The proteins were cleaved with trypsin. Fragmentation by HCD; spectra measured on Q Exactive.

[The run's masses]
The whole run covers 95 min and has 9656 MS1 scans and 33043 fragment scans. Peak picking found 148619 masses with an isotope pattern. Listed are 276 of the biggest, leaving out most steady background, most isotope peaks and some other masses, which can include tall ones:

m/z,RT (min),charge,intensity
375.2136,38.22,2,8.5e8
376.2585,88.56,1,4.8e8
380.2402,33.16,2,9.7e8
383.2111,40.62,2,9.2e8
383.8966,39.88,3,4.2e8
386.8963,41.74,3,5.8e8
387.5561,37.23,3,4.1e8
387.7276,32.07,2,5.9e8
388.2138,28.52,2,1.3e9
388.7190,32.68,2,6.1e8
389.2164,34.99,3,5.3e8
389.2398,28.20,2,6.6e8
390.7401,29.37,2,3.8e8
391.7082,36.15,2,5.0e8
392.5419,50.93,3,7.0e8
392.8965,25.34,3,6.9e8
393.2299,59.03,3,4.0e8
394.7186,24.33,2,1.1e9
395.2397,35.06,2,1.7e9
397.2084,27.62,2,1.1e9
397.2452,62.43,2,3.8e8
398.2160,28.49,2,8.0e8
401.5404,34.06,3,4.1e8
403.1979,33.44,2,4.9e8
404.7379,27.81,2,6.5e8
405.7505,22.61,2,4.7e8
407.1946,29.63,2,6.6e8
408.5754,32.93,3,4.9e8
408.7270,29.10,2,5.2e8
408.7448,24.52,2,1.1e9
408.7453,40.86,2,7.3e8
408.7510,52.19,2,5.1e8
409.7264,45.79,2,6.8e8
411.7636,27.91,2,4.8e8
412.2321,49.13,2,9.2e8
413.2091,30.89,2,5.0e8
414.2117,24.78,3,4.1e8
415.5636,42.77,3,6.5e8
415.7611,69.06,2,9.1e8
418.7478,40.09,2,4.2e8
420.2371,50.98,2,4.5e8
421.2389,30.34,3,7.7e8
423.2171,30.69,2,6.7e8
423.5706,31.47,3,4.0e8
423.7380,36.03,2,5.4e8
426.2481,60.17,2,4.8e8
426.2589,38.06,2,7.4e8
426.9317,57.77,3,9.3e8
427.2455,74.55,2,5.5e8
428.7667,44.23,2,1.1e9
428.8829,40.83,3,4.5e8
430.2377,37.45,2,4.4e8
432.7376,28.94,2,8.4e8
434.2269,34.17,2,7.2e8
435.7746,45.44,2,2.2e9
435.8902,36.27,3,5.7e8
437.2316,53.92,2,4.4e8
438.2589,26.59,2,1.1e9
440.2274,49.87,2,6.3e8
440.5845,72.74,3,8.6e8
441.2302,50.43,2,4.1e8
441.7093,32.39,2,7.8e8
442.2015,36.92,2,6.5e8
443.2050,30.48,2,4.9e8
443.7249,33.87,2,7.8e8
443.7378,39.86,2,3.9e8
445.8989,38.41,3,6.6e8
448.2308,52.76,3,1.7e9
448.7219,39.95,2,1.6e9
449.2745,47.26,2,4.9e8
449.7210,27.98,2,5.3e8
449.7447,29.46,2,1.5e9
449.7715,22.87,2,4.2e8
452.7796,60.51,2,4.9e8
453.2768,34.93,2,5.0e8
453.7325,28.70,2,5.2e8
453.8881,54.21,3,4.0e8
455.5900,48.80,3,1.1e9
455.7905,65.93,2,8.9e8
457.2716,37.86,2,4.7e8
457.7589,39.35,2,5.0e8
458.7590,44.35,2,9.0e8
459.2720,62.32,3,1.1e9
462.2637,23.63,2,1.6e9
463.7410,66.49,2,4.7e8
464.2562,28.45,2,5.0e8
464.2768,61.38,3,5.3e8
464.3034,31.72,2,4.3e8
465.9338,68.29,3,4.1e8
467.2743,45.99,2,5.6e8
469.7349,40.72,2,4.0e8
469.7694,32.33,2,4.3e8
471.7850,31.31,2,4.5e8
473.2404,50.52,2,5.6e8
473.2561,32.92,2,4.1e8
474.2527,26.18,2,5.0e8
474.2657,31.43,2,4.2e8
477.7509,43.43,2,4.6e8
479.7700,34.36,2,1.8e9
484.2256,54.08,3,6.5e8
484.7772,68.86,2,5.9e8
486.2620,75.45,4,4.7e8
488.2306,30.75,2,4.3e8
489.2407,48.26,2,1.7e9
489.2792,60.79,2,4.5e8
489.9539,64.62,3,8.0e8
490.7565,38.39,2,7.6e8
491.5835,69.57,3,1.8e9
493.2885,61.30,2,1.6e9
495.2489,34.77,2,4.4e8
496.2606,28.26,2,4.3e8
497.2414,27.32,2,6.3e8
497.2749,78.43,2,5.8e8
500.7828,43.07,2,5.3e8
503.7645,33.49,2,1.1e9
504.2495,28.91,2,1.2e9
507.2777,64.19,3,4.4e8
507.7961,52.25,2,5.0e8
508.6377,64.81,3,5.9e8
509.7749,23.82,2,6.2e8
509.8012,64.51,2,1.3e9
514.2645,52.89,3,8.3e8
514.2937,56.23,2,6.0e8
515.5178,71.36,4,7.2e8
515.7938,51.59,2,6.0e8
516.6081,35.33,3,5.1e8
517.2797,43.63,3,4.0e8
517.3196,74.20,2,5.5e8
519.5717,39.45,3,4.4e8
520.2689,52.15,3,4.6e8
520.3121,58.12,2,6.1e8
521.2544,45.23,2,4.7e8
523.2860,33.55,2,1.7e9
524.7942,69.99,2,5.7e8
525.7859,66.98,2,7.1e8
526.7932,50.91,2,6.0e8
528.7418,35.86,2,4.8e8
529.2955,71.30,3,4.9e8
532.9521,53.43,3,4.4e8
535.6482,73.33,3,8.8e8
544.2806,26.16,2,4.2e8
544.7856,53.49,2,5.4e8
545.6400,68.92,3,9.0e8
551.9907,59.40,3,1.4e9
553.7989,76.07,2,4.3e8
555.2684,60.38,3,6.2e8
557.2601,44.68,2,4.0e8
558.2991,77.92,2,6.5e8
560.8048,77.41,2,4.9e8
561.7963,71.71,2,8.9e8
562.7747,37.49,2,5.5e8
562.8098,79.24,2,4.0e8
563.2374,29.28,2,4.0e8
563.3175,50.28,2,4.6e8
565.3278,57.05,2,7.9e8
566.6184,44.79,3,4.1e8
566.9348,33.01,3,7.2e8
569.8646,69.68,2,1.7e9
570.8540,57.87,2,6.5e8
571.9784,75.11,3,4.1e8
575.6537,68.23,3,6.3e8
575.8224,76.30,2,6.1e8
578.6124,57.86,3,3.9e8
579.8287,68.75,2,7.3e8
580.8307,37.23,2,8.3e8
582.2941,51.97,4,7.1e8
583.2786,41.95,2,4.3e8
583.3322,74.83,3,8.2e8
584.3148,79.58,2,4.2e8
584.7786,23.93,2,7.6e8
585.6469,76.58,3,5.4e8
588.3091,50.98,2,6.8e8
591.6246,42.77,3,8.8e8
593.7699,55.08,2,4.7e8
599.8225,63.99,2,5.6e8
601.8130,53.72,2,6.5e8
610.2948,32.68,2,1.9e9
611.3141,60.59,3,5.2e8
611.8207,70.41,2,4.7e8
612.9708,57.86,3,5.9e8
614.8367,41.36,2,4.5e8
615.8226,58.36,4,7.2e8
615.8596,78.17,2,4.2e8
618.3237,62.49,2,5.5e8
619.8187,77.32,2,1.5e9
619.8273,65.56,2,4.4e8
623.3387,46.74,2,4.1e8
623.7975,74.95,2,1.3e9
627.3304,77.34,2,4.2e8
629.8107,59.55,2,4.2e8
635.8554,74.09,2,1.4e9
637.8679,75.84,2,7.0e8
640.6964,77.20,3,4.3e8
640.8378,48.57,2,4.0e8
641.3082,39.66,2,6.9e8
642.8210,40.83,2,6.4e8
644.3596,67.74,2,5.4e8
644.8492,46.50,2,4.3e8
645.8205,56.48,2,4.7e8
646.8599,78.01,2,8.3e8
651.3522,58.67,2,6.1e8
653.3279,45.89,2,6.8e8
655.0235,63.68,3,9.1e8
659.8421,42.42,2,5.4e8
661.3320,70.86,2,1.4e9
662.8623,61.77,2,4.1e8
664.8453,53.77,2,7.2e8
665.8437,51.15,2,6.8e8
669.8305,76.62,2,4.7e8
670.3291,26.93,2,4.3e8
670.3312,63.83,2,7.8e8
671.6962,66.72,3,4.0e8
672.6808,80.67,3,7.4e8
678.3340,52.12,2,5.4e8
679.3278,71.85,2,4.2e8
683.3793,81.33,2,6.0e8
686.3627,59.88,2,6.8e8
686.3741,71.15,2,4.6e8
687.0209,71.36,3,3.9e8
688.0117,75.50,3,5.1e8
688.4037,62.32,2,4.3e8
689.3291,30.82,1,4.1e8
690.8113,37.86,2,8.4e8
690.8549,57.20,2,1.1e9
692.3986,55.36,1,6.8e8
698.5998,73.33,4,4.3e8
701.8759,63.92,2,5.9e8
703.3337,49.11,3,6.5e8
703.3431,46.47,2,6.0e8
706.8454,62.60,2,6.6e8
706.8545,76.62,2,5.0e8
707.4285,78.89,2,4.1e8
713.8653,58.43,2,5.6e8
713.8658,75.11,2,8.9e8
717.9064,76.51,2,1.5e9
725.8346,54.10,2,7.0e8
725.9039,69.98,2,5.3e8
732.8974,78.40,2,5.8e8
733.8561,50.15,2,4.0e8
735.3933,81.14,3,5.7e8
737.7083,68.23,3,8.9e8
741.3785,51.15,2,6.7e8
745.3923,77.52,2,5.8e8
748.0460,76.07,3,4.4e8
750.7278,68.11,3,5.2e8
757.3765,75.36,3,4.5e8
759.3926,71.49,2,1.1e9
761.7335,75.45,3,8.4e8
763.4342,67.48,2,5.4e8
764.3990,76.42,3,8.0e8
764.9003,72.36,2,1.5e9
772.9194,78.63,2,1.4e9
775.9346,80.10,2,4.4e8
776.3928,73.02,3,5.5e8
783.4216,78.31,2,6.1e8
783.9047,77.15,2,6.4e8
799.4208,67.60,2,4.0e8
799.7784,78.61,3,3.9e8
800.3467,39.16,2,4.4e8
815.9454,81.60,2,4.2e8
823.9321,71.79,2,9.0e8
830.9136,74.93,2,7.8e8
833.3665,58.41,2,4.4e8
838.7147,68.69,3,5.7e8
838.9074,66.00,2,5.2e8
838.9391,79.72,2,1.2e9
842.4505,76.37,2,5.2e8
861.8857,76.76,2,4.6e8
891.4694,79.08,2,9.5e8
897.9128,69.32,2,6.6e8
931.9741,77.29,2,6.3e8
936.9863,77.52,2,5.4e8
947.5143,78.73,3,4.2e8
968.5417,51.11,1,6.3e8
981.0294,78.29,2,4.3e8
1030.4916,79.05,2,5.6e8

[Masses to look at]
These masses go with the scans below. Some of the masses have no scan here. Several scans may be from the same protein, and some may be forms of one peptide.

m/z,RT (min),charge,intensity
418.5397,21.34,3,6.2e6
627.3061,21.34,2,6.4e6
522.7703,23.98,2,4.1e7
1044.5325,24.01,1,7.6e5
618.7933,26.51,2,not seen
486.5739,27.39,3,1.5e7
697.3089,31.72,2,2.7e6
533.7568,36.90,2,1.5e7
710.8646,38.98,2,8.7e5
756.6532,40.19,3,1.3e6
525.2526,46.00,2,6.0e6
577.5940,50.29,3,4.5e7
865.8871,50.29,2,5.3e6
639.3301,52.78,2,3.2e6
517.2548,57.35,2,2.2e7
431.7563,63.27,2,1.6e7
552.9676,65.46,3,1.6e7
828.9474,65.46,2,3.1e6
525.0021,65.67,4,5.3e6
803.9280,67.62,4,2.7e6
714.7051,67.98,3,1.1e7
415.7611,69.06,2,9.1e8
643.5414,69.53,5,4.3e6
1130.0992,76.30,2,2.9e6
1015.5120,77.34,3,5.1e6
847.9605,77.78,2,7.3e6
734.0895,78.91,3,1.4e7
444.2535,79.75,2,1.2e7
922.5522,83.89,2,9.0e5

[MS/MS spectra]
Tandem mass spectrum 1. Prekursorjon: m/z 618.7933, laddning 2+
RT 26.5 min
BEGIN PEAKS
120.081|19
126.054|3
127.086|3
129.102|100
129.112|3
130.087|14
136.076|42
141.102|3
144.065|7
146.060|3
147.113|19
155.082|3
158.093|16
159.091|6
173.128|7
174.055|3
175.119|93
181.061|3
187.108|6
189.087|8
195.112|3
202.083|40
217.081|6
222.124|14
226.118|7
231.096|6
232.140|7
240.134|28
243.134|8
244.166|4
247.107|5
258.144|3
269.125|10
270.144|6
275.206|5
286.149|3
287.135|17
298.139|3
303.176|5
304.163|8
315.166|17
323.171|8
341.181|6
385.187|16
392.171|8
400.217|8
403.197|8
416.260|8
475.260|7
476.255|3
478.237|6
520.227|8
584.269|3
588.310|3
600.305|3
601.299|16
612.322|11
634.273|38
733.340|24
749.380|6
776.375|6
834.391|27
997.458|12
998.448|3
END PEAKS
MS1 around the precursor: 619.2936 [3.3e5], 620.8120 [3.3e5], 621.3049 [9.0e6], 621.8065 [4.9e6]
Interpreted peaks:
175.119 → y1
232.140 → y2
392.171 → y3
520.227 → y4
634.273 → y5
733.340 → y6
834.391 → y7
997.458 → y8
240.134 → b2
403.197 → b3
158.093 → y1-NH3
222.124 → b2-H2O
385.187 → b3-H2O
315.166 → int TVN
129.112 → imm R
136.076 → imm Y
ID: [-17.0265]-QKYTVNQC[+57.0215]GR
Confidence: 99%

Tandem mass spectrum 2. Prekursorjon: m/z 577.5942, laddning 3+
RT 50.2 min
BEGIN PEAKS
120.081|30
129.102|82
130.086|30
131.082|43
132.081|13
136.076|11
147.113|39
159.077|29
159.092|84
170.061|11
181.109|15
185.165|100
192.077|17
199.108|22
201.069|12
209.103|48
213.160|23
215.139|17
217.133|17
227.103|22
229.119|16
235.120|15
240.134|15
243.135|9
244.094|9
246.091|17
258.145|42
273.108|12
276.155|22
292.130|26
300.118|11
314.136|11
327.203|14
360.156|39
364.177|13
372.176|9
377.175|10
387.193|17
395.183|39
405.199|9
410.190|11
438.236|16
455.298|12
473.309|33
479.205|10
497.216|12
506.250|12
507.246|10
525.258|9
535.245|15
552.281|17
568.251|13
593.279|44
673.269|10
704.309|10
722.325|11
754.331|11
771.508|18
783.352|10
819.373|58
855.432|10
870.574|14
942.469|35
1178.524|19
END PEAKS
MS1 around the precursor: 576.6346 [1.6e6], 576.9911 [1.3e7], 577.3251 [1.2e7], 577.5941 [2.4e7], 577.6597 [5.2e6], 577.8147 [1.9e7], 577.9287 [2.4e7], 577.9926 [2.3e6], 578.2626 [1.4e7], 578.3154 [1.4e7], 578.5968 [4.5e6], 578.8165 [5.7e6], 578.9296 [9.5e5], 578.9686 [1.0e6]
Interpreted peaks:
147.113 → y1
276.155 → y2
405.199 → y3
506.250 → y4
593.279 → y5
722.325 → y6
819.373 → y7
410.190 → y7++
1178.524 → y10
159.077 → b2
129.102 → y1-H2O
130.086 → y1-NH3
258.145 → y2-H2O
387.193 → y3-H2O
704.309 → y6-H2O
535.245 → b5-H2O
131.082 → a2
314.136 → int PQ[+0.9840]S
360.156 → int PFD
395.183 → int WAH
497.216 → int HPFD
673.269 → int PQ[+0.9840]STEE
120.081 → imm F
159.092 → imm W
ID: GTWAHPFDPQ[+0.9840]STEEK
Confidence: 99%

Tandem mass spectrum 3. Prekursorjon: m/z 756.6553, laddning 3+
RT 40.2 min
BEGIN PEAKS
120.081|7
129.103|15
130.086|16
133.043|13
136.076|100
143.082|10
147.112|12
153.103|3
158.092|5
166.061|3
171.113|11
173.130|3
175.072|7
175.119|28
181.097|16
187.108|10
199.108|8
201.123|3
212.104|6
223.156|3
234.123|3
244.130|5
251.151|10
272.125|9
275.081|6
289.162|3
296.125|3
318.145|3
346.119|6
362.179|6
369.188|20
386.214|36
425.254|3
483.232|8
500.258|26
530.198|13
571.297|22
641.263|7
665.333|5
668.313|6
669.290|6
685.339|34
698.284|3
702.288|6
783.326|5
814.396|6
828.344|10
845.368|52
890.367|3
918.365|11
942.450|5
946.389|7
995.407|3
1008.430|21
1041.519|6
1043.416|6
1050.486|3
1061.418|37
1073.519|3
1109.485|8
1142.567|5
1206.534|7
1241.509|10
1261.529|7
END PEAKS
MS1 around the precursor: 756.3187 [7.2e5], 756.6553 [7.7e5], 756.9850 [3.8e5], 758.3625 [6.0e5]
Interpreted peaks:
147.112 → y1
995.407 → y8
1241.509 → y10
129.103 → y1-H2O
130.086 → y1-NH3
244.130 → y2-H2O
669.290 → y11-NH3++
296.125 → b3-NH3
ID: QPSDPTTGEIDMTSMNWNDK selected as M+1
Confidence: 15%
Lower-ranked matches: YNWSFIHC[+57.0215]PAC[+57.0215]QC[+57.0215]NGHSK selected as M+2, probability 15%; other, probability 70%
From: Galactose/glucose-binding lipoprotein (mglB, Q73KK1), if the peptide is right

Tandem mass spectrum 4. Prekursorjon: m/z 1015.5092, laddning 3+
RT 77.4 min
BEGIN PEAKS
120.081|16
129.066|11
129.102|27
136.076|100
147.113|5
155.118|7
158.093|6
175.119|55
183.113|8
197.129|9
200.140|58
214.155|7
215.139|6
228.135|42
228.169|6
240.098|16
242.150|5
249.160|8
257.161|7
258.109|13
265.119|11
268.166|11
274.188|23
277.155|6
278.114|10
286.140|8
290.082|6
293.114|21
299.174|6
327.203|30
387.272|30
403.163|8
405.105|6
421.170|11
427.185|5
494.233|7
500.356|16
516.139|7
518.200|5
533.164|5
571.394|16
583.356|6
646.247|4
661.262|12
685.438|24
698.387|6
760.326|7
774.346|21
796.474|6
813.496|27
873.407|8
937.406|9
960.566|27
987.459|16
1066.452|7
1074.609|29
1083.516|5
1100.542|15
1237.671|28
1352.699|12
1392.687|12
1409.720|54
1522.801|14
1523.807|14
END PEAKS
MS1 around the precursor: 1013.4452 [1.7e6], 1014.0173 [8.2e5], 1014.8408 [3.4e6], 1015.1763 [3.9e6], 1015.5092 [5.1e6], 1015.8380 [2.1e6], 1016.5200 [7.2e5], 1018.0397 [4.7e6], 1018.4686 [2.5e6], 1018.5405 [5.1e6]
Interpreted peaks:
175.119 → y1
274.188 → y2
387.272 → y3
500.356 → y4
571.394 → y5
685.438 → y6
813.496 → y7
960.566 → y8
1074.609 → y9
1237.671 → y10
1352.699 → y11
1409.720 → y12
1522.801 → y13
228.135 → b2
327.203 → b3
583.356 → b5
698.387 → b6
987.459 → b8
494.233 → b8++
1100.542 → b9
158.093 → y1-NH3
257.161 → y2-NH3
796.474 → y7-NH3
1392.687 → y12-NH3
1083.516 → b9-NH3
200.140 → a2
214.155 → int QL-CO
240.098 → int EQ-H2O
242.150 → int QL
249.160 → int LY-CO
258.109 → int EQ
265.119 → int YE-CO
277.155 → int LY
278.114 → int YN
286.140 → int LGD
290.082 → int C[+57.0215]E
293.114 → int YE
299.174 → int QLG
403.163 → int C[+57.0215]EL
421.170 → int YEQ
533.164 → int QN[+0.9840]C[+57.0215]E
120.081 → imm F
136.076 → imm Y
1523.807 → y13 isotope
ID: NLVKQN[+0.9840]C[+57.0215]ELYEQLGDYNFQNALLVR selected as M+2
Confidence: 90%

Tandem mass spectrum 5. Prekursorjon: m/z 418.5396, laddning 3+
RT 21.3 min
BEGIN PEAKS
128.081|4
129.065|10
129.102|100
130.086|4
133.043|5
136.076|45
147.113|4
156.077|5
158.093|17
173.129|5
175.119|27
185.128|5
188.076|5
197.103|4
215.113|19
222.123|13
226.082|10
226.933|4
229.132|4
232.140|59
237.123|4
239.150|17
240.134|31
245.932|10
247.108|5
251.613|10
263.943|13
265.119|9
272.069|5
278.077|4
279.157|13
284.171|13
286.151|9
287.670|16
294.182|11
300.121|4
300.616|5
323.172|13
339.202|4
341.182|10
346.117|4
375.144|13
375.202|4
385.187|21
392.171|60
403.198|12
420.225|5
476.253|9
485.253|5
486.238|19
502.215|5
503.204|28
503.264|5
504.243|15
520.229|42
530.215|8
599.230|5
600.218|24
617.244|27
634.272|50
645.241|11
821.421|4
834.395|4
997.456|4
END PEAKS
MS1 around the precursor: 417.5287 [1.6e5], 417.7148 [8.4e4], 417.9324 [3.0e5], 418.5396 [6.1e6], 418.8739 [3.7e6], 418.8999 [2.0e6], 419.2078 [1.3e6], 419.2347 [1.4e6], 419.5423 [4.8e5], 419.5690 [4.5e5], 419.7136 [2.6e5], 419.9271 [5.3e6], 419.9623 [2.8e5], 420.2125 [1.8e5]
Compared with scan 1, the neutral mass is about 17.02 Da heavier. Shared peaks include scan 1's y1, y2, y3, y4, y5, y7 and y8. Shifted by that mass: that scan's b3 to 420.225.
Interpreted peaks:
175.119 → y1
232.140 → y2
392.171 → y3
520.229 → y4
634.272 → y5
834.395 → y7
997.456 → y8
420.225 → b3
158.093 → y1-NH3
215.113 → y2-NH3
375.144 → y3-NH3
188.076 → y3-NH3++
503.204 → y4-NH3
617.244 → y5-NH3
239.150 → b2-H2O
240.134 → b2-NH3
403.198 → b3-NH3
503.264 → b4-H2O
504.243 → b4-NH3
237.123 → int YT-CO
247.108 → int YT-H2O
265.119 → int YT
346.117 → int QC[+57.0215]G
133.043 → imm C(cam)
136.076 → imm Y
ID: QKYTVNQC[+57.0215]GR
Confidence: 99%

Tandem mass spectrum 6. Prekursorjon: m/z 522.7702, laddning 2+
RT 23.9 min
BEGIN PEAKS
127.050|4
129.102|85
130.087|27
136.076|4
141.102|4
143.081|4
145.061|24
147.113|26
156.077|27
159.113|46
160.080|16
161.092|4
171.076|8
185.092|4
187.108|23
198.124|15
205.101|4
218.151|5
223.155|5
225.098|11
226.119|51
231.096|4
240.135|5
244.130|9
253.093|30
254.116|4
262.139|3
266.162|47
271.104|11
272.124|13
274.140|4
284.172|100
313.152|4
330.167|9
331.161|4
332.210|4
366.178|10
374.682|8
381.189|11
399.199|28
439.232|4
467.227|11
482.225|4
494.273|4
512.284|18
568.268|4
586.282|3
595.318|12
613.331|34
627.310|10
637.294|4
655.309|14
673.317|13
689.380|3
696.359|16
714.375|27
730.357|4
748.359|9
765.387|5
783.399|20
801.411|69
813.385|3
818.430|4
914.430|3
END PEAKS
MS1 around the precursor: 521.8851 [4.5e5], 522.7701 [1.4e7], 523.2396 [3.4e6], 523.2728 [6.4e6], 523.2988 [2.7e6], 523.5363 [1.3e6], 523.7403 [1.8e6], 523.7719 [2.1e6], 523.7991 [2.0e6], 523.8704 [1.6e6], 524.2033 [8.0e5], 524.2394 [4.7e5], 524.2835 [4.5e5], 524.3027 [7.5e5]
Interpreted peaks:
147.113 → y1
284.172 → y2
399.199 → y3
512.284 → y4
613.331 → y5
714.375 → y6
801.411 → y7
145.061 → b2
244.130 → b3
331.161 → b4
129.102 → y1-H2O
130.087 → y1-NH3
266.162 → y2-H2O
381.189 → y3-H2O
494.273 → y4-H2O
595.318 → y5-H2O
783.399 → y7-H2O
127.050 → b2-H2O
226.119 → b3-H2O
313.152 → b4-H2O
159.113 → int SV-CO
187.108 → int SV
225.098 → int DH-CO
253.093 → int DH
274.140 → int SVS
330.167 → int TLD
366.178 → int LDH
467.227 → int TLDH
ID: GSVSTTLDHK
Confidence: 99%

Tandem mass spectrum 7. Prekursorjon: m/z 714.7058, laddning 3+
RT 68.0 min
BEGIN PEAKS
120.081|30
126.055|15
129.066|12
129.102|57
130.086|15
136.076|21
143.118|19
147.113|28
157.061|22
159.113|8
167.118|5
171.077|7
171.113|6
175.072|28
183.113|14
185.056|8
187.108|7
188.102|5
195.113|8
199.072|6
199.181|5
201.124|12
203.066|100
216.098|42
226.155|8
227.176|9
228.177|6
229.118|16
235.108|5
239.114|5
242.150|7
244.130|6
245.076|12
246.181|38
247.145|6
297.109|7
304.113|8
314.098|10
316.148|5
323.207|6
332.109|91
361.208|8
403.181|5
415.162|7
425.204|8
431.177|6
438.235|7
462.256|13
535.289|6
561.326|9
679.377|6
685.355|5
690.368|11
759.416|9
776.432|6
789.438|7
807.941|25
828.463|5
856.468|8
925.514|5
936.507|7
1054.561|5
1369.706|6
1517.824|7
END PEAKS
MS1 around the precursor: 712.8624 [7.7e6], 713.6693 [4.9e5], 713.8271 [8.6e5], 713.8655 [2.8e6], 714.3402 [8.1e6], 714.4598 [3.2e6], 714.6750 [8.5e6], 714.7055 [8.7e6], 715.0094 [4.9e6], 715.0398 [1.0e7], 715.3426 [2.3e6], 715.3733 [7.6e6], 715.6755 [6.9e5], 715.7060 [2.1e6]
Interpreted peaks:
147.113 → y1
246.181 → y2
361.208 → y3
462.256 → y4
561.326 → y5
690.368 → y6
789.438 → y7
936.507 → y8
1517.824 → y13
759.416 → y13++
807.941 → y14++
856.468 → y15++
203.066 → b2
332.109 → b3
431.177 → b4
129.102 → y1-H2O
130.086 → y1-NH3
185.056 → b2-H2O
314.098 → b3-H2O
175.072 → a2
304.113 → a3
403.181 → a4
167.118 → int PP-CO
183.113 → int VT-H2O
195.113 → int PP
201.124 → int VT
226.155 → int PK
229.118 → int EV
242.150 → int LQ
244.130 → int KD
245.076 → int DE
247.145 → int FV
316.148 → int VTD
323.207 → int PPK
438.235 → int PPKD
535.289 → int PPPKD
679.377 → int PPKDLQ
120.081 → imm F
ID: SDEVPPPKDLQFVEVTDVK
Confidence: 99%

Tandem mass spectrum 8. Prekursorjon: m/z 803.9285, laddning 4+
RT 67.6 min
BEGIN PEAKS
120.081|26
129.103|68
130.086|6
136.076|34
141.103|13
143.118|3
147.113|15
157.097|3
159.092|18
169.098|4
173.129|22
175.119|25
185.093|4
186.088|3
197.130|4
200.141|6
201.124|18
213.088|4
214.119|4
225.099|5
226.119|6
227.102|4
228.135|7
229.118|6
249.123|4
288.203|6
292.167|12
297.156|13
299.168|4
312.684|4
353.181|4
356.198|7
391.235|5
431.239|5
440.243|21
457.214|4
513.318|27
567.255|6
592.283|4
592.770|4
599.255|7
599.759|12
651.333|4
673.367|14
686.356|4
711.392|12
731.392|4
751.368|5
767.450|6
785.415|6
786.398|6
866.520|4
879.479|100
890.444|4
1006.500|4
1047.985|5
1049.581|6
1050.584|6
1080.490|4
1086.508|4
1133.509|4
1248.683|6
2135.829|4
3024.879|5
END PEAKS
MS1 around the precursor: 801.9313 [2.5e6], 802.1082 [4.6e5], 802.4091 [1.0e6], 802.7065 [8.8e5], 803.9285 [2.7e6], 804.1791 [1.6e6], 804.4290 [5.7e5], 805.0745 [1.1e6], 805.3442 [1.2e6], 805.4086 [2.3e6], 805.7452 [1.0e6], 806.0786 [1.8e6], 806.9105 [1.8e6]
Interpreted peaks:
175.119 → y1
288.203 → y2
312.684 → y5++
711.392 → y6
356.198 → y6++
879.479 → y8
440.243 → y8++
1049.581 → y10
1248.683 → y12
673.367 → y13++
292.167 → b2
391.235 → b3
1006.500 → b8
431.239 → y8-H2O++
141.103 → int PA-CO
157.097 → int SP-CO
169.098 → int PA
185.093 → int SP
186.088 → int QG
200.141 → int NL-CO
201.124 → int VE-CO
214.119 → int VN
225.099 → int SH
228.135 → int NL
229.118 → int VE
297.156 → int PAQ
592.283 → int PASHAQ
120.081 → imm F
136.076 → imm Y
1050.584 → y10 isotope
ID: YKVENC[+57.0215]LVNKVNLGFSPAQGLPASHAQLR selected as M+2
Confidence: 85%
Lower-ranked matches: other, probability 15%

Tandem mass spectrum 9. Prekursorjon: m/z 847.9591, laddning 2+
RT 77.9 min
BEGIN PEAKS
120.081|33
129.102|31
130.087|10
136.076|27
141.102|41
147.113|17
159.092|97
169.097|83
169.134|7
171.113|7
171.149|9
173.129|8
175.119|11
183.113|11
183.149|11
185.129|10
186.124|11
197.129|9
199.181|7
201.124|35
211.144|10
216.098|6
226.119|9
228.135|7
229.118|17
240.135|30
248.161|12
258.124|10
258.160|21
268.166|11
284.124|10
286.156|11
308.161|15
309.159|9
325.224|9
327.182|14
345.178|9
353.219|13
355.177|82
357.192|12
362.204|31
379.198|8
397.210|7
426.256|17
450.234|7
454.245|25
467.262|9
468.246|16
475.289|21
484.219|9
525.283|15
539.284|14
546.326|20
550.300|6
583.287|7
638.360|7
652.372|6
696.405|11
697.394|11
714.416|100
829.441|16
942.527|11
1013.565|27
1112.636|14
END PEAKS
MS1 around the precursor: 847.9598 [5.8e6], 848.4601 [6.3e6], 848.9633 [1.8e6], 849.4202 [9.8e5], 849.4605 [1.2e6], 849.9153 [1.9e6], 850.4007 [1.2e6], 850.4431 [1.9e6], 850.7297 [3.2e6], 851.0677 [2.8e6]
Interpreted peaks:
147.113 → y1
248.161 → y2
362.204 → y3
475.289 → y4
546.326 → y5
714.416 → y7
829.441 → y8
942.527 → y9
1013.565 → y10
1112.636 → y11
229.118 → b2
397.210 → b4
583.287 → b5
129.102 → y1-H2O
130.087 → y1-NH3
345.178 → y3-NH3
696.405 → y7-H2O
697.394 → y7-NH3
308.161 → b3-H2O
379.198 → b4-H2O
201.124 → a2
141.102 → int PA-CO
169.097 → int PA
169.134 → int VP-CO
171.113 → int VA
185.129 → int AL
197.129 → int VP
216.098 → int NT
228.135 → int LN
240.135 → int PAA
258.124 → int AW
258.160 → int WV-CO
268.166 → int VPA
284.124 → int DPA
286.156 → int WV
353.219 → int PAAL
355.177 → int PAW
357.192 → int AWV
454.245 → int VPAW
467.262 → int PAALN
525.283 → int PAWVA
159.092 → imm W
ID: EVPAWVALDPAALNTK
Confidence: 99%

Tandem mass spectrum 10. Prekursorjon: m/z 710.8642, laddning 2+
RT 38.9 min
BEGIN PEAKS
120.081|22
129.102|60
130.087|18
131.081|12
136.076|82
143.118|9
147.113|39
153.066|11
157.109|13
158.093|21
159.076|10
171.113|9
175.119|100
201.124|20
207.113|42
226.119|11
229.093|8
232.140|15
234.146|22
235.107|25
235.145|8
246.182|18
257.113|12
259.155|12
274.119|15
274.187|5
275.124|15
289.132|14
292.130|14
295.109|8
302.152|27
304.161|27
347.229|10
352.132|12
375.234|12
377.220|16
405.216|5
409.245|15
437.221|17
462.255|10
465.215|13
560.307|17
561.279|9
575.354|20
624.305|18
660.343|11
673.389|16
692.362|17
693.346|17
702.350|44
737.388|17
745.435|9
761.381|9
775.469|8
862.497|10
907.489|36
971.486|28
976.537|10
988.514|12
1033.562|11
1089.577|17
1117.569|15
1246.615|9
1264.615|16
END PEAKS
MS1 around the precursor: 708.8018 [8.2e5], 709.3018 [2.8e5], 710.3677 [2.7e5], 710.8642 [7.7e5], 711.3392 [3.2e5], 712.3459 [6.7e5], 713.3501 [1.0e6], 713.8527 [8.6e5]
Interpreted peaks:
175.119 → y1
304.161 → y2
761.381 → y6
1264.615 → y10
561.279 → b4
660.343 → b5
988.514 → b8
1117.569 → b9
1246.615 → b10
157.109 → y1-H2O
158.093 → y1-NH3
624.305 → y10-NH3++
971.486 → b8-NH3
1089.577 → a9
702.350 → precursor-NH3++
120.081 → imm F
ID: RFEQVITNEER
Confidence: 99%

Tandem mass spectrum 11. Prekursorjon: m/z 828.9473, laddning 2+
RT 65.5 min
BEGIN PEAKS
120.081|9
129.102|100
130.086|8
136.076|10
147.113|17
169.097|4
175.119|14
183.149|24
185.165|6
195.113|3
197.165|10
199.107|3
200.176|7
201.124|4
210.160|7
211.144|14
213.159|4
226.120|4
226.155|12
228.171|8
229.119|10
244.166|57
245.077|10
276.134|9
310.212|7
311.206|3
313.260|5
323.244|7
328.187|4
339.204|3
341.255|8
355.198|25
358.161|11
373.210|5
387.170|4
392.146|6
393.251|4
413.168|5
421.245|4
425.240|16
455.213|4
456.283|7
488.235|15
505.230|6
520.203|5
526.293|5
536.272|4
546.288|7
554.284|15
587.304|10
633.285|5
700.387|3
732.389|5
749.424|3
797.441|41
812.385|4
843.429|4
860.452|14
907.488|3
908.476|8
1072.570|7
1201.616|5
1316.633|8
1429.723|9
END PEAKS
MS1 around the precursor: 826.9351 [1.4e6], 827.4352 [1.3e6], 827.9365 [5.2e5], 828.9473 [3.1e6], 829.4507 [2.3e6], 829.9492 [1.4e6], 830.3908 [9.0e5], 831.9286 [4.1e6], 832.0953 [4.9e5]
Interpreted peaks:
147.113 → y1
244.166 → y2
373.210 → y3
488.235 → y4
587.304 → y5
700.387 → y6
797.441 → y7
1072.570 → y9
1201.616 → y10
1316.633 → y11
1429.723 → y12
228.171 → b2
341.255 → b3
456.283 → b4
732.389 → b6
860.452 → b7
129.102 → y1-H2O
130.086 → y1-NH3
226.155 → y2-H2O
355.198 → y3-H2O
907.488 → y8-H2O
908.476 → y8-NH3
210.160 → b2-H2O
211.144 → b2-NH3
323.244 → b3-H2O
843.429 → b7-NH3
200.176 → a2
313.260 → a3
185.165 → int VL-CO
201.124 → int LD-CO
213.159 → int VL
226.120 → int QP
229.119 → int LD
245.077 → int DE
276.134 → int FQ
310.212 → int PLV
328.187 → int VLD
339.204 → int QPL
358.161 → int LDE
392.146 → int DEF
425.240 → int PLVD
505.230 → int LDEF
520.203 → int DEFQ
554.284 → int PLVDE
120.081 → imm F
ID: KVLDEFQPLVDEPK
Confidence: 99%

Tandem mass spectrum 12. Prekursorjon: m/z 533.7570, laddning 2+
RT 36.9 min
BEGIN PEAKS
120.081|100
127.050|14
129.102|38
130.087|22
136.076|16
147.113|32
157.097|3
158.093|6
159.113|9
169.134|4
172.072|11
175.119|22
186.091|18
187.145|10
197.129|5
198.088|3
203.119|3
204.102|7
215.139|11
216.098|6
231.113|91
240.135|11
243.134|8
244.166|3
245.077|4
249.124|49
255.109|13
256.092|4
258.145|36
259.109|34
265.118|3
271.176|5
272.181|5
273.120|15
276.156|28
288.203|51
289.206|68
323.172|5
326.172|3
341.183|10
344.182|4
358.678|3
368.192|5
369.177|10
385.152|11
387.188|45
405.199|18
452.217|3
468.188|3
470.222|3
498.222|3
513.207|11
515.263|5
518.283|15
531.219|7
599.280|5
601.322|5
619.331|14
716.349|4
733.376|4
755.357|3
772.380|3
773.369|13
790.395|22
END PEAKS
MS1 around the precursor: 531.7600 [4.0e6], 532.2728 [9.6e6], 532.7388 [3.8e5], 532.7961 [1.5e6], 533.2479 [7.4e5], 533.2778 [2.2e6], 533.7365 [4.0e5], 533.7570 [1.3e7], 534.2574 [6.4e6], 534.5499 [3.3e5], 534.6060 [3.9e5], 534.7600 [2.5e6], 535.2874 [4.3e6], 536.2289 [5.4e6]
Interpreted peaks:
147.113 → y1
276.156 → y2
405.199 → y3
518.283 → y4
619.331 → y5
733.376 → y6
790.395 → y7
129.102 → y1-H2O
130.087 → y1-NH3
258.145 → y2-H2O
387.188 → y3-H2O
601.322 → y5-H2O
716.349 → y6-NH3
358.678 → y6-NH3++
772.380 → y7-H2O
773.369 → y7-NH3
259.109 → b2-H2O
531.219 → b5-H2O
249.124 → a2
172.072 → int GN
187.145 → int TL-CO
197.129 → int TL-H2O
198.088 → int NT-H2O
215.139 → int TL
216.098 → int NT
243.134 → int LE
255.109 → int GNT-H2O
273.120 → int GNT
326.172 → int TLE-H2O
344.182 → int TLE
120.081 → imm F
ID: EFGNTLEEK
Confidence: 99%

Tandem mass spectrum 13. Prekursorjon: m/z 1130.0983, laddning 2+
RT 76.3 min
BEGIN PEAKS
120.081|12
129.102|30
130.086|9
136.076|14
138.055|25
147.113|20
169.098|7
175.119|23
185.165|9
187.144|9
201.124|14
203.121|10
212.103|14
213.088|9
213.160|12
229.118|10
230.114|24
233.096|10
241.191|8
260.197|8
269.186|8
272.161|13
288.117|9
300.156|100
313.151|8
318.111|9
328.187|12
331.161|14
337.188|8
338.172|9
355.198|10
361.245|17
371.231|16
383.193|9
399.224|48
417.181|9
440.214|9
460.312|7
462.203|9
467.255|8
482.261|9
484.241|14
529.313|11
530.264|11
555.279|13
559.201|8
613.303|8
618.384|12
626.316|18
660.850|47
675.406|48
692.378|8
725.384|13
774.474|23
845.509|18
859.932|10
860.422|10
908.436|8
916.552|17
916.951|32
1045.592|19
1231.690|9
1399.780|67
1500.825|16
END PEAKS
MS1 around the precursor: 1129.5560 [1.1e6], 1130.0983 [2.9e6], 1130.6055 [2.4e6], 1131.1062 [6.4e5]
Interpreted peaks:
147.113 → y1
260.197 → y2
361.245 → y3
460.312 → y4
618.384 → y6
675.406 → y7
774.474 → y8
845.509 → y9
916.552 → y10
1045.592 → y11
1231.690 → y13
1399.780 → y15
1500.825 → y16
300.156 → b3
399.224 → b4
530.264 → b5
860.422 → b8
129.102 → y1-H2O
130.086 → y1-NH3
613.303 → b6-H2O
272.161 → a3
371.231 → a4
169.098 → int PA
201.124 → int TV
212.103 → int TQ-H2O
229.118 → int EV
230.114 → int TQ
233.096 → int MT
313.151 → int TQT-H2O
328.187 → int EVV
331.161 → int TQT
355.198 → int PASV
462.203 → int MTQT
484.241 → int PASVE
555.279 → int PASVEA
ID: AEVVMTQTPASVEAAVGGTVTIK
Confidence: 99%

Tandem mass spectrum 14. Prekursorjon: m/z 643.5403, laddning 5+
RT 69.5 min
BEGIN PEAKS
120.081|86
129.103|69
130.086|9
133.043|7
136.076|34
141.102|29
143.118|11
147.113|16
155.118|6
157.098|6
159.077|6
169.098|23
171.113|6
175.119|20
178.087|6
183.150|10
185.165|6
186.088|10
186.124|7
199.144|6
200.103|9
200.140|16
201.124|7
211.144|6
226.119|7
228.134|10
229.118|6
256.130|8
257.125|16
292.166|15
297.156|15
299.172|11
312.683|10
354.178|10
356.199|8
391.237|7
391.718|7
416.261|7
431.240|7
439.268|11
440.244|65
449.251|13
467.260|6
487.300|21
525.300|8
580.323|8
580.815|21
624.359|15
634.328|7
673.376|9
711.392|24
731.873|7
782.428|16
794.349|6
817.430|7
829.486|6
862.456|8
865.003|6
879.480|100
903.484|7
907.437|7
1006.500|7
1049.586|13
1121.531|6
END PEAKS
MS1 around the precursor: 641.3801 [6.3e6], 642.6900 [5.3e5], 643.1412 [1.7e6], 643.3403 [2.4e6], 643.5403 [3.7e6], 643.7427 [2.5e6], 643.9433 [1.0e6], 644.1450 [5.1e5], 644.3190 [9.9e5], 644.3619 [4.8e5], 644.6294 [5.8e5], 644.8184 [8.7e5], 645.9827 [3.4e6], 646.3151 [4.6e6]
Interpreted peaks:
175.119 → y1
416.261 → y3
487.300 → y4
624.359 → y5
312.683 → y5++
711.392 → y6
356.199 → y6++
782.428 → y7
391.718 → y7++
879.480 → y8
440.244 → y8++
1049.586 → y10
525.300 → y10++
673.376 → y13++
449.251 → y13+++
292.166 → b2
391.237 → b3
794.349 → b6
907.437 → b7
1006.500 → b8
1121.531 → b9
731.873 → b12++
862.456 → y8-NH3
431.240 → y8-H2O++
580.323 → y11-H2O++
580.815 → y11-NH3++
141.102 → int PA-CO
143.118 → int LG-CO
159.077 → int AS
169.098 → int PA
171.113 → int LG
183.150 → int LP-CO
186.088 → int QG
200.103 → int AQ
200.140 → int NL-CO
201.124 → int VE-CO
211.144 → int LP
228.134 → int NL
229.118 → int VE
256.130 → int SPA
257.125 → int AQG
297.156 → int PAQ
299.172 → int QGL
354.178 → int PAQG
467.260 → int PAQGL
120.081 → imm F
133.043 → imm C(cam)
136.076 → imm Y
ID: YKVENC[+57.0215]LVN[+0.9840]KVNLGFSPAQGLPASHAQLR selected as M+2
Confidence: 75%
Lower-ranked matches: YKVENC[+57.0215]LVNKVN[+0.9840]LGFSPAQGLPASHAQLR selected as M+2, probability 10%

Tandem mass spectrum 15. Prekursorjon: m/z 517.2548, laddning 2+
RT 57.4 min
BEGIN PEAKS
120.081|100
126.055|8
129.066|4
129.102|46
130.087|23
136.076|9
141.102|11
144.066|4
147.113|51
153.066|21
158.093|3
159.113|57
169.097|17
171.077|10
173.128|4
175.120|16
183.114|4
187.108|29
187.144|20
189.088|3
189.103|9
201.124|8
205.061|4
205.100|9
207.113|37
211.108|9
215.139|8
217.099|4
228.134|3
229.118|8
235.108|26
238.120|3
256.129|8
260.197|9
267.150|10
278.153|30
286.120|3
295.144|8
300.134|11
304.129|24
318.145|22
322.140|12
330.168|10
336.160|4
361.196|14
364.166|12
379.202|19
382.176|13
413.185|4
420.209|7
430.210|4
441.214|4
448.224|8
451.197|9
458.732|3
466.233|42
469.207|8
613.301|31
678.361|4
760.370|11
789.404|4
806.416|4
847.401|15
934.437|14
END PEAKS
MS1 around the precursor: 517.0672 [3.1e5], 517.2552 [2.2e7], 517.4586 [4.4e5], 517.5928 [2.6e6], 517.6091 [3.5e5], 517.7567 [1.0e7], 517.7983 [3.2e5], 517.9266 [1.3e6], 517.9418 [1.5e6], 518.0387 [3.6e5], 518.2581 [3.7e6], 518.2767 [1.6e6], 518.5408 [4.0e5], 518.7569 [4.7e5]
Interpreted peaks:
147.113 → y1
278.153 → y2
379.202 → y3
466.233 → y4
613.301 → y5
760.370 → y6
847.401 → y7
934.437 → y8
187.108 → b2
129.102 → y1-H2O
130.087 → y1-NH3
448.224 → y4-H2O
169.097 → b2-H2O
256.129 → b3-H2O
159.113 → a2
171.077 → int ST-H2O
189.088 → int ST
207.113 → int SF-CO
217.099 → int SF-H2O
235.108 → int SF
267.150 → int FF-CO
295.144 → int FF
304.129 → int SSF-H2O
322.140 → int SSF
364.166 → int SFF-H2O
382.176 → int SFF
469.207 → int SSFF
120.081 → imm F
ID: VSSFFSTMK
Confidence: 99%

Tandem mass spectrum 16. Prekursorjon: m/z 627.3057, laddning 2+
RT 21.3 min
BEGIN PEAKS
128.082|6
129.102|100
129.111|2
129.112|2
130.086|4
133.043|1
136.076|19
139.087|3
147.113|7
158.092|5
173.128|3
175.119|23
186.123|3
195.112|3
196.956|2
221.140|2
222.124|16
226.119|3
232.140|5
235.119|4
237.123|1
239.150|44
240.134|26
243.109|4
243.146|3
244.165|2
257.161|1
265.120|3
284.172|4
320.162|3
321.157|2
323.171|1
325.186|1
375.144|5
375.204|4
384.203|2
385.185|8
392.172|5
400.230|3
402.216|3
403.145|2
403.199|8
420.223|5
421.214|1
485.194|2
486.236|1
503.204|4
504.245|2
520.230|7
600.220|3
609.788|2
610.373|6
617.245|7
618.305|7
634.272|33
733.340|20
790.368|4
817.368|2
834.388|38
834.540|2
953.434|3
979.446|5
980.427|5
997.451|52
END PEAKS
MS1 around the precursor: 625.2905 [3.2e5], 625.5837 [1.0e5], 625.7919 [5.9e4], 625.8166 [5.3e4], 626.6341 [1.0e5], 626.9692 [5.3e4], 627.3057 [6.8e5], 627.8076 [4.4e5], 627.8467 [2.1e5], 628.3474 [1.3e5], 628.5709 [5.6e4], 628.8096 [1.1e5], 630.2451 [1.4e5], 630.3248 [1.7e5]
The same neutral mass as scan 5, at another charge and at about the same time. Shared peaks include that scan's b3, y1, y2, y3, y4, y5, y7 and y8.
Interpreted peaks:
175.119 → y1
232.140 → y2
392.172 → y3
520.230 → y4
634.272 → y5
733.340 → y6
834.388 → y7
997.451 → y8
257.161 → b2
420.223 → b3
158.092 → y1-NH3
375.144 → y3-NH3
503.204 → y4-NH3
617.245 → y5-NH3
817.368 → y7-NH3
979.446 → y8-H2O
980.427 → y8-NH3
239.150 → b2-H2O
240.134 → b2-NH3
402.216 → b3-H2O
403.199 → b3-NH3
504.245 → b4-NH3
618.305 → precursor-H2O++
237.123 → int YT-CO
243.109 → int NQ
265.120 → int YT
129.112 → imm R
133.043 → imm C(cam)
136.076 → imm Y
ID: QKYTVNQC[+57.0215]GR
Confidence: 99%

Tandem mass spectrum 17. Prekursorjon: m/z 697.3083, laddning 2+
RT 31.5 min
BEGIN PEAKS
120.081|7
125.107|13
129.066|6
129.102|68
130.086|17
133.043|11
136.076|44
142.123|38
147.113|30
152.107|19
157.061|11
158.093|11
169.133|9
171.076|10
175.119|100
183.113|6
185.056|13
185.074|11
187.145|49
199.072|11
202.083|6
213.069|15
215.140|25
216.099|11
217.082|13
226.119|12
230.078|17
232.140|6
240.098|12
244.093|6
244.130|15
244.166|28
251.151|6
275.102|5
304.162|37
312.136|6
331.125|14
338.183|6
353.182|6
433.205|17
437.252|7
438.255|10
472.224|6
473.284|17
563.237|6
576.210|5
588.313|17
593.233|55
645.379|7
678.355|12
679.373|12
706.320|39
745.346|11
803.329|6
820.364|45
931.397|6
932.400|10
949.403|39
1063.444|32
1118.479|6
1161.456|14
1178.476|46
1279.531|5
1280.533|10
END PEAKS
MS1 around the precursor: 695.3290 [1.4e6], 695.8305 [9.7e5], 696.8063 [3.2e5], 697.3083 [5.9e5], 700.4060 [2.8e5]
Interpreted peaks:
175.119 → y1
304.162 → y2
433.205 → y3
593.233 → y4
706.320 → y5
820.364 → y6
949.403 → y7
1063.444 → y8
1178.476 → y9
1279.531 → y10
215.140 → b2
158.093 → y1-NH3
576.210 → y4-NH3
803.329 → y6-NH3
931.397 → y7-H2O
1161.456 → y9-NH3
187.145 → a2
199.072 → int TD-H2O
202.083 → int DN-CO
216.099 → int NE-CO
217.082 → int TD
230.078 → int DN
244.093 → int NE
331.125 → int TDN
133.043 → imm C(cam)
932.400 → y7-H2O isotope
1280.533 → y10 isotope
ID: LTDNENLC[+57.0215]EER selected as M+1
Confidence: 99%

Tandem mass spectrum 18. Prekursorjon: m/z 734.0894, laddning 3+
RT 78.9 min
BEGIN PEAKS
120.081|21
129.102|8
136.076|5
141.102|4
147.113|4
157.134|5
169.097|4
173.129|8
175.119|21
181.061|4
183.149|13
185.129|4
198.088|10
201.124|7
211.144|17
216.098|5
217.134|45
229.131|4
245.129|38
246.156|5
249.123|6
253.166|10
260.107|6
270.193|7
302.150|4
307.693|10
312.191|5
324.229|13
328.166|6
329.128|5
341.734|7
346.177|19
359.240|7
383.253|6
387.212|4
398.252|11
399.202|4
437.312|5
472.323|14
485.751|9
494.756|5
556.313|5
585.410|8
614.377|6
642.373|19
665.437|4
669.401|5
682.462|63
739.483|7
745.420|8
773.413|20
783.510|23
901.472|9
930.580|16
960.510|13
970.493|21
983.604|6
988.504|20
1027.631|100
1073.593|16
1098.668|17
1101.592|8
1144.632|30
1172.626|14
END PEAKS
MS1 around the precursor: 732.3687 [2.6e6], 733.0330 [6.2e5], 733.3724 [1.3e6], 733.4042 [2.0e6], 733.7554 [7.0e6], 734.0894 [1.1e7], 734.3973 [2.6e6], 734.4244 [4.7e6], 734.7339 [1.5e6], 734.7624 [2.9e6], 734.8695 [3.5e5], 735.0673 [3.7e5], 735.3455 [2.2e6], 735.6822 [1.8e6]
Interpreted peaks:
175.119 → y1
246.156 → y2
359.240 → y3
472.323 → y4
585.410 → y5
682.462 → y6
341.734 → y6++
783.510 → y7
930.580 → y8
1027.631 → y9
1098.668 → y10
270.193 → b2
398.252 → b3
642.373 → b5
773.413 → b6
387.212 → b6++
901.472 → b7
988.504 → b8
494.756 → b8++
1101.592 → b9
1172.626 → b10
229.131 → y2-NH3
665.437 → y6-NH3
383.253 → y7-H2O++
253.166 → b2-NH3
970.493 → b8-H2O
485.751 → b8-H2O++
614.377 → a5
745.420 → a6
960.510 → a8
1073.593 → a9
1144.632 → a10
141.102 → int AP-CO
157.134 → int LA-CO
169.097 → int AP
173.129 → int SL-CO
183.149 → int PI-CO
185.129 → int LA
198.088 → int QS-H2O
201.124 → int SL
211.144 → int PI
216.098 → int QS
217.134 → int PF-CO
245.129 → int PF
249.123 → int FT
260.107 → int MQ
312.191 → int TPI
324.229 → int PII
328.166 → int PFT-H2O
346.177 → int PFT
437.312 → int PIIL
556.313 → int PFTPI
669.401 → int PFTPII
120.081 → imm F
ID: LRQPFMQSLAPFTPIILAR selected as M+1
Confidence: 99%

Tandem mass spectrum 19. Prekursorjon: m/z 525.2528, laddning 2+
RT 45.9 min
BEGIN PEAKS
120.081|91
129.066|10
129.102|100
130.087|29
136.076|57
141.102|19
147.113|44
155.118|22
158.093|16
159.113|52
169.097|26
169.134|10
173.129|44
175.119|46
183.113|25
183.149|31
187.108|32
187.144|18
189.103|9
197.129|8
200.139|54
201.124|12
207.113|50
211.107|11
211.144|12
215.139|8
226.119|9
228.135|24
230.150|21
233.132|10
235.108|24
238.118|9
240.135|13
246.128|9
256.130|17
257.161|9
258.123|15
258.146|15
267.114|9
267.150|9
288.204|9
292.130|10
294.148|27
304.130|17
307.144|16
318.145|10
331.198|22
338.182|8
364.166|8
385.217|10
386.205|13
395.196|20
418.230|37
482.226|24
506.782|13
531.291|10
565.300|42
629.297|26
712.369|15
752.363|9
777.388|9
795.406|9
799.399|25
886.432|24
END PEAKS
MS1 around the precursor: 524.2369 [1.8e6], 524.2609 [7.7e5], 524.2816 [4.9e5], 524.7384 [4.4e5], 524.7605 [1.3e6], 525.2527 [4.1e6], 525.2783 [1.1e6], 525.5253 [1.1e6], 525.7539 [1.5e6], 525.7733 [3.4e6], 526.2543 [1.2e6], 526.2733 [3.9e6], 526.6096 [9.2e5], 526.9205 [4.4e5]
Against scan 15, this peptide measures about 16.00 Da heavier. Shared peaks include scan 15's b2 and y1. Shifted by that mass: that scan's y2 to 294.148, y3 to 395.196, y4 to 482.226, y5 to 629.297.
Interpreted peaks:
147.113 → y1
294.148 → y2
395.196 → y3
482.226 → y4
629.297 → y5
187.108 → b2
129.102 → y1-H2O
130.087 → y1-NH3
230.150 → y2-CH4SO
331.198 → y3-CH4SO
418.230 → y4-CH4SO
565.300 → y5-CH4SO
712.369 → y6-CH4SO
799.399 → y7-CH4SO
886.432 → y8-CH4SO
169.097 → b2-H2O
256.130 → b3-H2O
159.113 → a2
120.081 → imm F
ID: VSSFFSTM[+15.9949]K
Confidence: 99%

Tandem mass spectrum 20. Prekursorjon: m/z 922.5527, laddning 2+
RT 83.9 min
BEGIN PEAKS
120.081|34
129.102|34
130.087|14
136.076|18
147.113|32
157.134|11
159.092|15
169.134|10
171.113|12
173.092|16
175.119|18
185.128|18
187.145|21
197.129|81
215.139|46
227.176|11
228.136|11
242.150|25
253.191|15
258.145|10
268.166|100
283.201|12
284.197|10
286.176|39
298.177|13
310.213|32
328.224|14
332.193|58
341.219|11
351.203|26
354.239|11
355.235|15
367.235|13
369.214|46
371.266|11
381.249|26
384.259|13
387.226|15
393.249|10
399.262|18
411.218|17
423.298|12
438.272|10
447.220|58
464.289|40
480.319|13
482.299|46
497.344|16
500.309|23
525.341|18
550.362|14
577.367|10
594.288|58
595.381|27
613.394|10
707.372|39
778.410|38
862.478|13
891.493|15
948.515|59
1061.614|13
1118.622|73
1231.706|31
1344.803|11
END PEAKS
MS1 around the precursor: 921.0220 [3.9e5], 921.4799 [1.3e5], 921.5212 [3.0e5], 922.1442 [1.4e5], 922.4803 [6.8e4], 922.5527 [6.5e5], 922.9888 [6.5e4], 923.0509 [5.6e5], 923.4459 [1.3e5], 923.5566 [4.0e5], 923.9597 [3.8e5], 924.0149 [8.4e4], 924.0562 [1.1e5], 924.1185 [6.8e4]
Interpreted peaks:
147.113 → y1
332.193 → y3
447.220 → y4
594.288 → y5
707.372 → y6
778.410 → y7
891.493 → y8
948.515 → y9
1118.622 → y11
1231.706 → y12
215.139 → b2
286.176 → b3
399.262 → b4
500.309 → b5
613.394 → b6
129.102 → y1-H2O
130.087 → y1-NH3
258.145 → y2-NH3
197.129 → b2-H2O
268.166 → b3-H2O
381.249 → b4-H2O
482.299 → b5-H2O
595.381 → b6-H2O
187.145 → a2
371.266 → a4
157.134 → int AL-CO
171.113 → int LG
173.092 → int TA
185.128 → int AL
227.176 → int LL
228.136 → int GLG
242.150 → int GLA
284.197 → int LLG
310.213 → int LTL-H2O
328.224 → int LTL
341.219 → int LGLG
355.235 → int LGLA
387.226 → int TALT
120.081 → imm F
ID: LTALTLLGLGLALFDGQK
Confidence: 99%

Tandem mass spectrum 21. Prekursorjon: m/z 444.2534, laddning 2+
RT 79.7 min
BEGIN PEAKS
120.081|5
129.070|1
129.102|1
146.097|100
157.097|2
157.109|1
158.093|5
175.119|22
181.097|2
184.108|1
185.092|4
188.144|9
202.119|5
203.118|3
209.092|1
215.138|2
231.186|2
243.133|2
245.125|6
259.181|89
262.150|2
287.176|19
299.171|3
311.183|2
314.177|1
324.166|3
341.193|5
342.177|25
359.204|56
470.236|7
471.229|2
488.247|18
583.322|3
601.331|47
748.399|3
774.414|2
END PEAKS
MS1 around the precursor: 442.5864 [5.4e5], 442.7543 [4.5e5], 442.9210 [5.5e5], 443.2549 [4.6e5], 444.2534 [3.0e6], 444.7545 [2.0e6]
Interpreted peaks:
175.119 → y1
488.247 → y4
601.331 → y5
287.176 → b3
157.109 → y1-H2O
158.093 → y1-NH3
470.236 → y4-H2O
583.322 → y5-H2O
259.181 → a3
157.097 → int PS-CO
185.092 → int PS
215.138 → int TI
ID: KGTIPSER
Confidence: 25%
Lower-ranked matches: other, probability 75%

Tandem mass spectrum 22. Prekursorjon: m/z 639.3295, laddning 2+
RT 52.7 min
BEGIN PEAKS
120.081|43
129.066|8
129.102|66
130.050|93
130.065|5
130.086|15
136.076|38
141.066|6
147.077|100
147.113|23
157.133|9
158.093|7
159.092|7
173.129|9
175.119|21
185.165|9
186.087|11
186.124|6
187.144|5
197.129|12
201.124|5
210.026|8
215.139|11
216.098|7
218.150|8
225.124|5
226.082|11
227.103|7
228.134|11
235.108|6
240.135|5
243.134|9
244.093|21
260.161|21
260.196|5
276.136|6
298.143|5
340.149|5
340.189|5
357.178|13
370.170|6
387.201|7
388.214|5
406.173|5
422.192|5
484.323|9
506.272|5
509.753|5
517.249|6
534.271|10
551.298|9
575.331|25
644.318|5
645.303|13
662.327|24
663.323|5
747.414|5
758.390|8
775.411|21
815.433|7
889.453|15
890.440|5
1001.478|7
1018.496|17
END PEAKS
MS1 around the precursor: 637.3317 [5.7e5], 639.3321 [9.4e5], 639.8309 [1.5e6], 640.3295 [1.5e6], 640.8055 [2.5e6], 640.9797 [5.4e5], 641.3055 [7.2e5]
Interpreted peaks:
147.077 → y1
260.161 → y2
186.124 → b2
387.201 → b4
534.271 → b5
662.327 → b6
775.411 → b7
388.214 → b7++
889.453 → b8
1018.496 → b9
509.753 → b9++
129.066 → y1-H2O
130.050 → y1-NH3
243.134 → y2-NH3
370.170 → b4-NH3
644.318 → b6-H2O
645.303 → b6-NH3
758.390 → b7-NH3
1001.478 → b9-NH3
506.272 → a5
747.414 → a7
216.098 → int NE-CO
226.082 → int NE-H2O
228.134 → int LN
244.093 → int NE
276.136 → int FQ
357.178 → int LNE
406.173 → int GSNF
120.081 → imm F
ID: KGSNFQLNELQ
Confidence: 99%

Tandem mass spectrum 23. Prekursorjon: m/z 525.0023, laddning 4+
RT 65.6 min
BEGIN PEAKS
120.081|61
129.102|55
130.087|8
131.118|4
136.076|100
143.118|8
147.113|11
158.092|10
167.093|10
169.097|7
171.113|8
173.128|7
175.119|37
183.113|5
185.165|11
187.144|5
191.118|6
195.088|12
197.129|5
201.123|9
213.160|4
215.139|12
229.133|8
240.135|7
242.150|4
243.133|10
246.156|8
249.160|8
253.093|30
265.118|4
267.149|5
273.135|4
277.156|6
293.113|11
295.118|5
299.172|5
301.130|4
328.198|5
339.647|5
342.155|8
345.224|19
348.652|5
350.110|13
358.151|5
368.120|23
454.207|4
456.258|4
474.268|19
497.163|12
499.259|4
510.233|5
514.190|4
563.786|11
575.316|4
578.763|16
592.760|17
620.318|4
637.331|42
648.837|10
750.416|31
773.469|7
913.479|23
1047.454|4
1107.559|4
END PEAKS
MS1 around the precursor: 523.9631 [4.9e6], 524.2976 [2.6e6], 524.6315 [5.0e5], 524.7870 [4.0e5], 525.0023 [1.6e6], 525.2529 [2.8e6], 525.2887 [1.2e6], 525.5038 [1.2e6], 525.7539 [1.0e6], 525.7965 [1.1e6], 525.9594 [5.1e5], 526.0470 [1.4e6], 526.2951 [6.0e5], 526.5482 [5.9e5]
Interpreted peaks:
175.119 → y1
246.156 → y2
345.224 → y3
474.268 → y4
637.331 → y5
750.416 → y6
913.479 → y7
1107.559 → y9
253.093 → b2
368.120 → b3
497.163 → b4
348.652 → b6++
1047.454 → b9
592.760 → b10++
158.092 → y1-NH3
229.133 → y2-NH3
328.198 → y3-NH3
456.258 → y4-H2O
350.110 → b3-H2O
339.647 → b6-H2O++
143.118 → int VA-CO
167.093 → int GH-CO
171.113 → int VA
195.088 → int GH
249.160 → int YL-CO
265.118 → int YE-CO
273.135 → int HY-CO
277.156 → int YL
293.113 → int YE
301.130 → int HY
342.155 → int FGH
358.151 → int GHY
120.081 → imm F
136.076 → imm Y
ID: HDDEKAFFGHYLYEVAR
Confidence: 99%

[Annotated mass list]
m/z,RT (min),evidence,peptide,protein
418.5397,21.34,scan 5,QKYTVNQC[+57.0215]GR,-
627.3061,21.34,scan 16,QKYTVNQC[+57.0215]GR,-
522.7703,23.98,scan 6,GSVSTTLDHK,-
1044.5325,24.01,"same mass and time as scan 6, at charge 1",GSVSTTLDHK,-
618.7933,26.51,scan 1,[-17.0265]-QKYTVNQC[+57.0215]GR,-
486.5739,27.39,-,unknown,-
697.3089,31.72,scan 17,LTDNENLC[+57.0215]EER selected as M+1,-
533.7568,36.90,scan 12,EFGNTLEEK,-
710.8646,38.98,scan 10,RFEQVITNEER,-
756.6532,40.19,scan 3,QPSDPTTGEIDMTSMNWNDK selected as M+1 (only a guess),"mglB, if the peptide is right"
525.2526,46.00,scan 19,VSSFFSTM[+15.9949]K,-
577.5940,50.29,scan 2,GTWAHPFDPQ[+0.9840]STEEK,-
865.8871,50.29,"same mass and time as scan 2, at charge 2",GTWAHPFDPQ[+0.9840]STEEK,-
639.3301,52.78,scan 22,KGSNFQLNELQ,-
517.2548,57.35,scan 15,VSSFFSTMK,-
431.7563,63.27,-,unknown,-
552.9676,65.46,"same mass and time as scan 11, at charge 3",KVLDEFQPLVDEPK,-
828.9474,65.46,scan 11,KVLDEFQPLVDEPK,-
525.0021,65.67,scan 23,HDDEKAFFGHYLYEVAR,-
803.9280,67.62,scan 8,YKVENC[+57.0215]LVNKVNLGFSPAQGLPASHAQLR selected as M+2,-
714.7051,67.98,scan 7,SDEVPPPKDLQFVEVTDVK,-
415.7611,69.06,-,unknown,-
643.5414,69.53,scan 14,YKVENC[+57.0215]LVN[+0.9840]KVNLGFSPAQGLPASHAQLR selected as M+2 (uncertain),-
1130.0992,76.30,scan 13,AEVVMTQTPASVEAAVGGTVTIK,-
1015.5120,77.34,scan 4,NLVKQN[+0.9840]C[+57.0215]ELYEQLGDYNFQNALLVR selected as M+2,-
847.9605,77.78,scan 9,EVPAWVALDPAALNTK,-
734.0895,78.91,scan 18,LRQPFMQSLAPFTPIILAR selected as M+1,-
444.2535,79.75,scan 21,KGTIPSER (only a guess),-
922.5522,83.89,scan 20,LTALTLLGLGLALFDGQK,-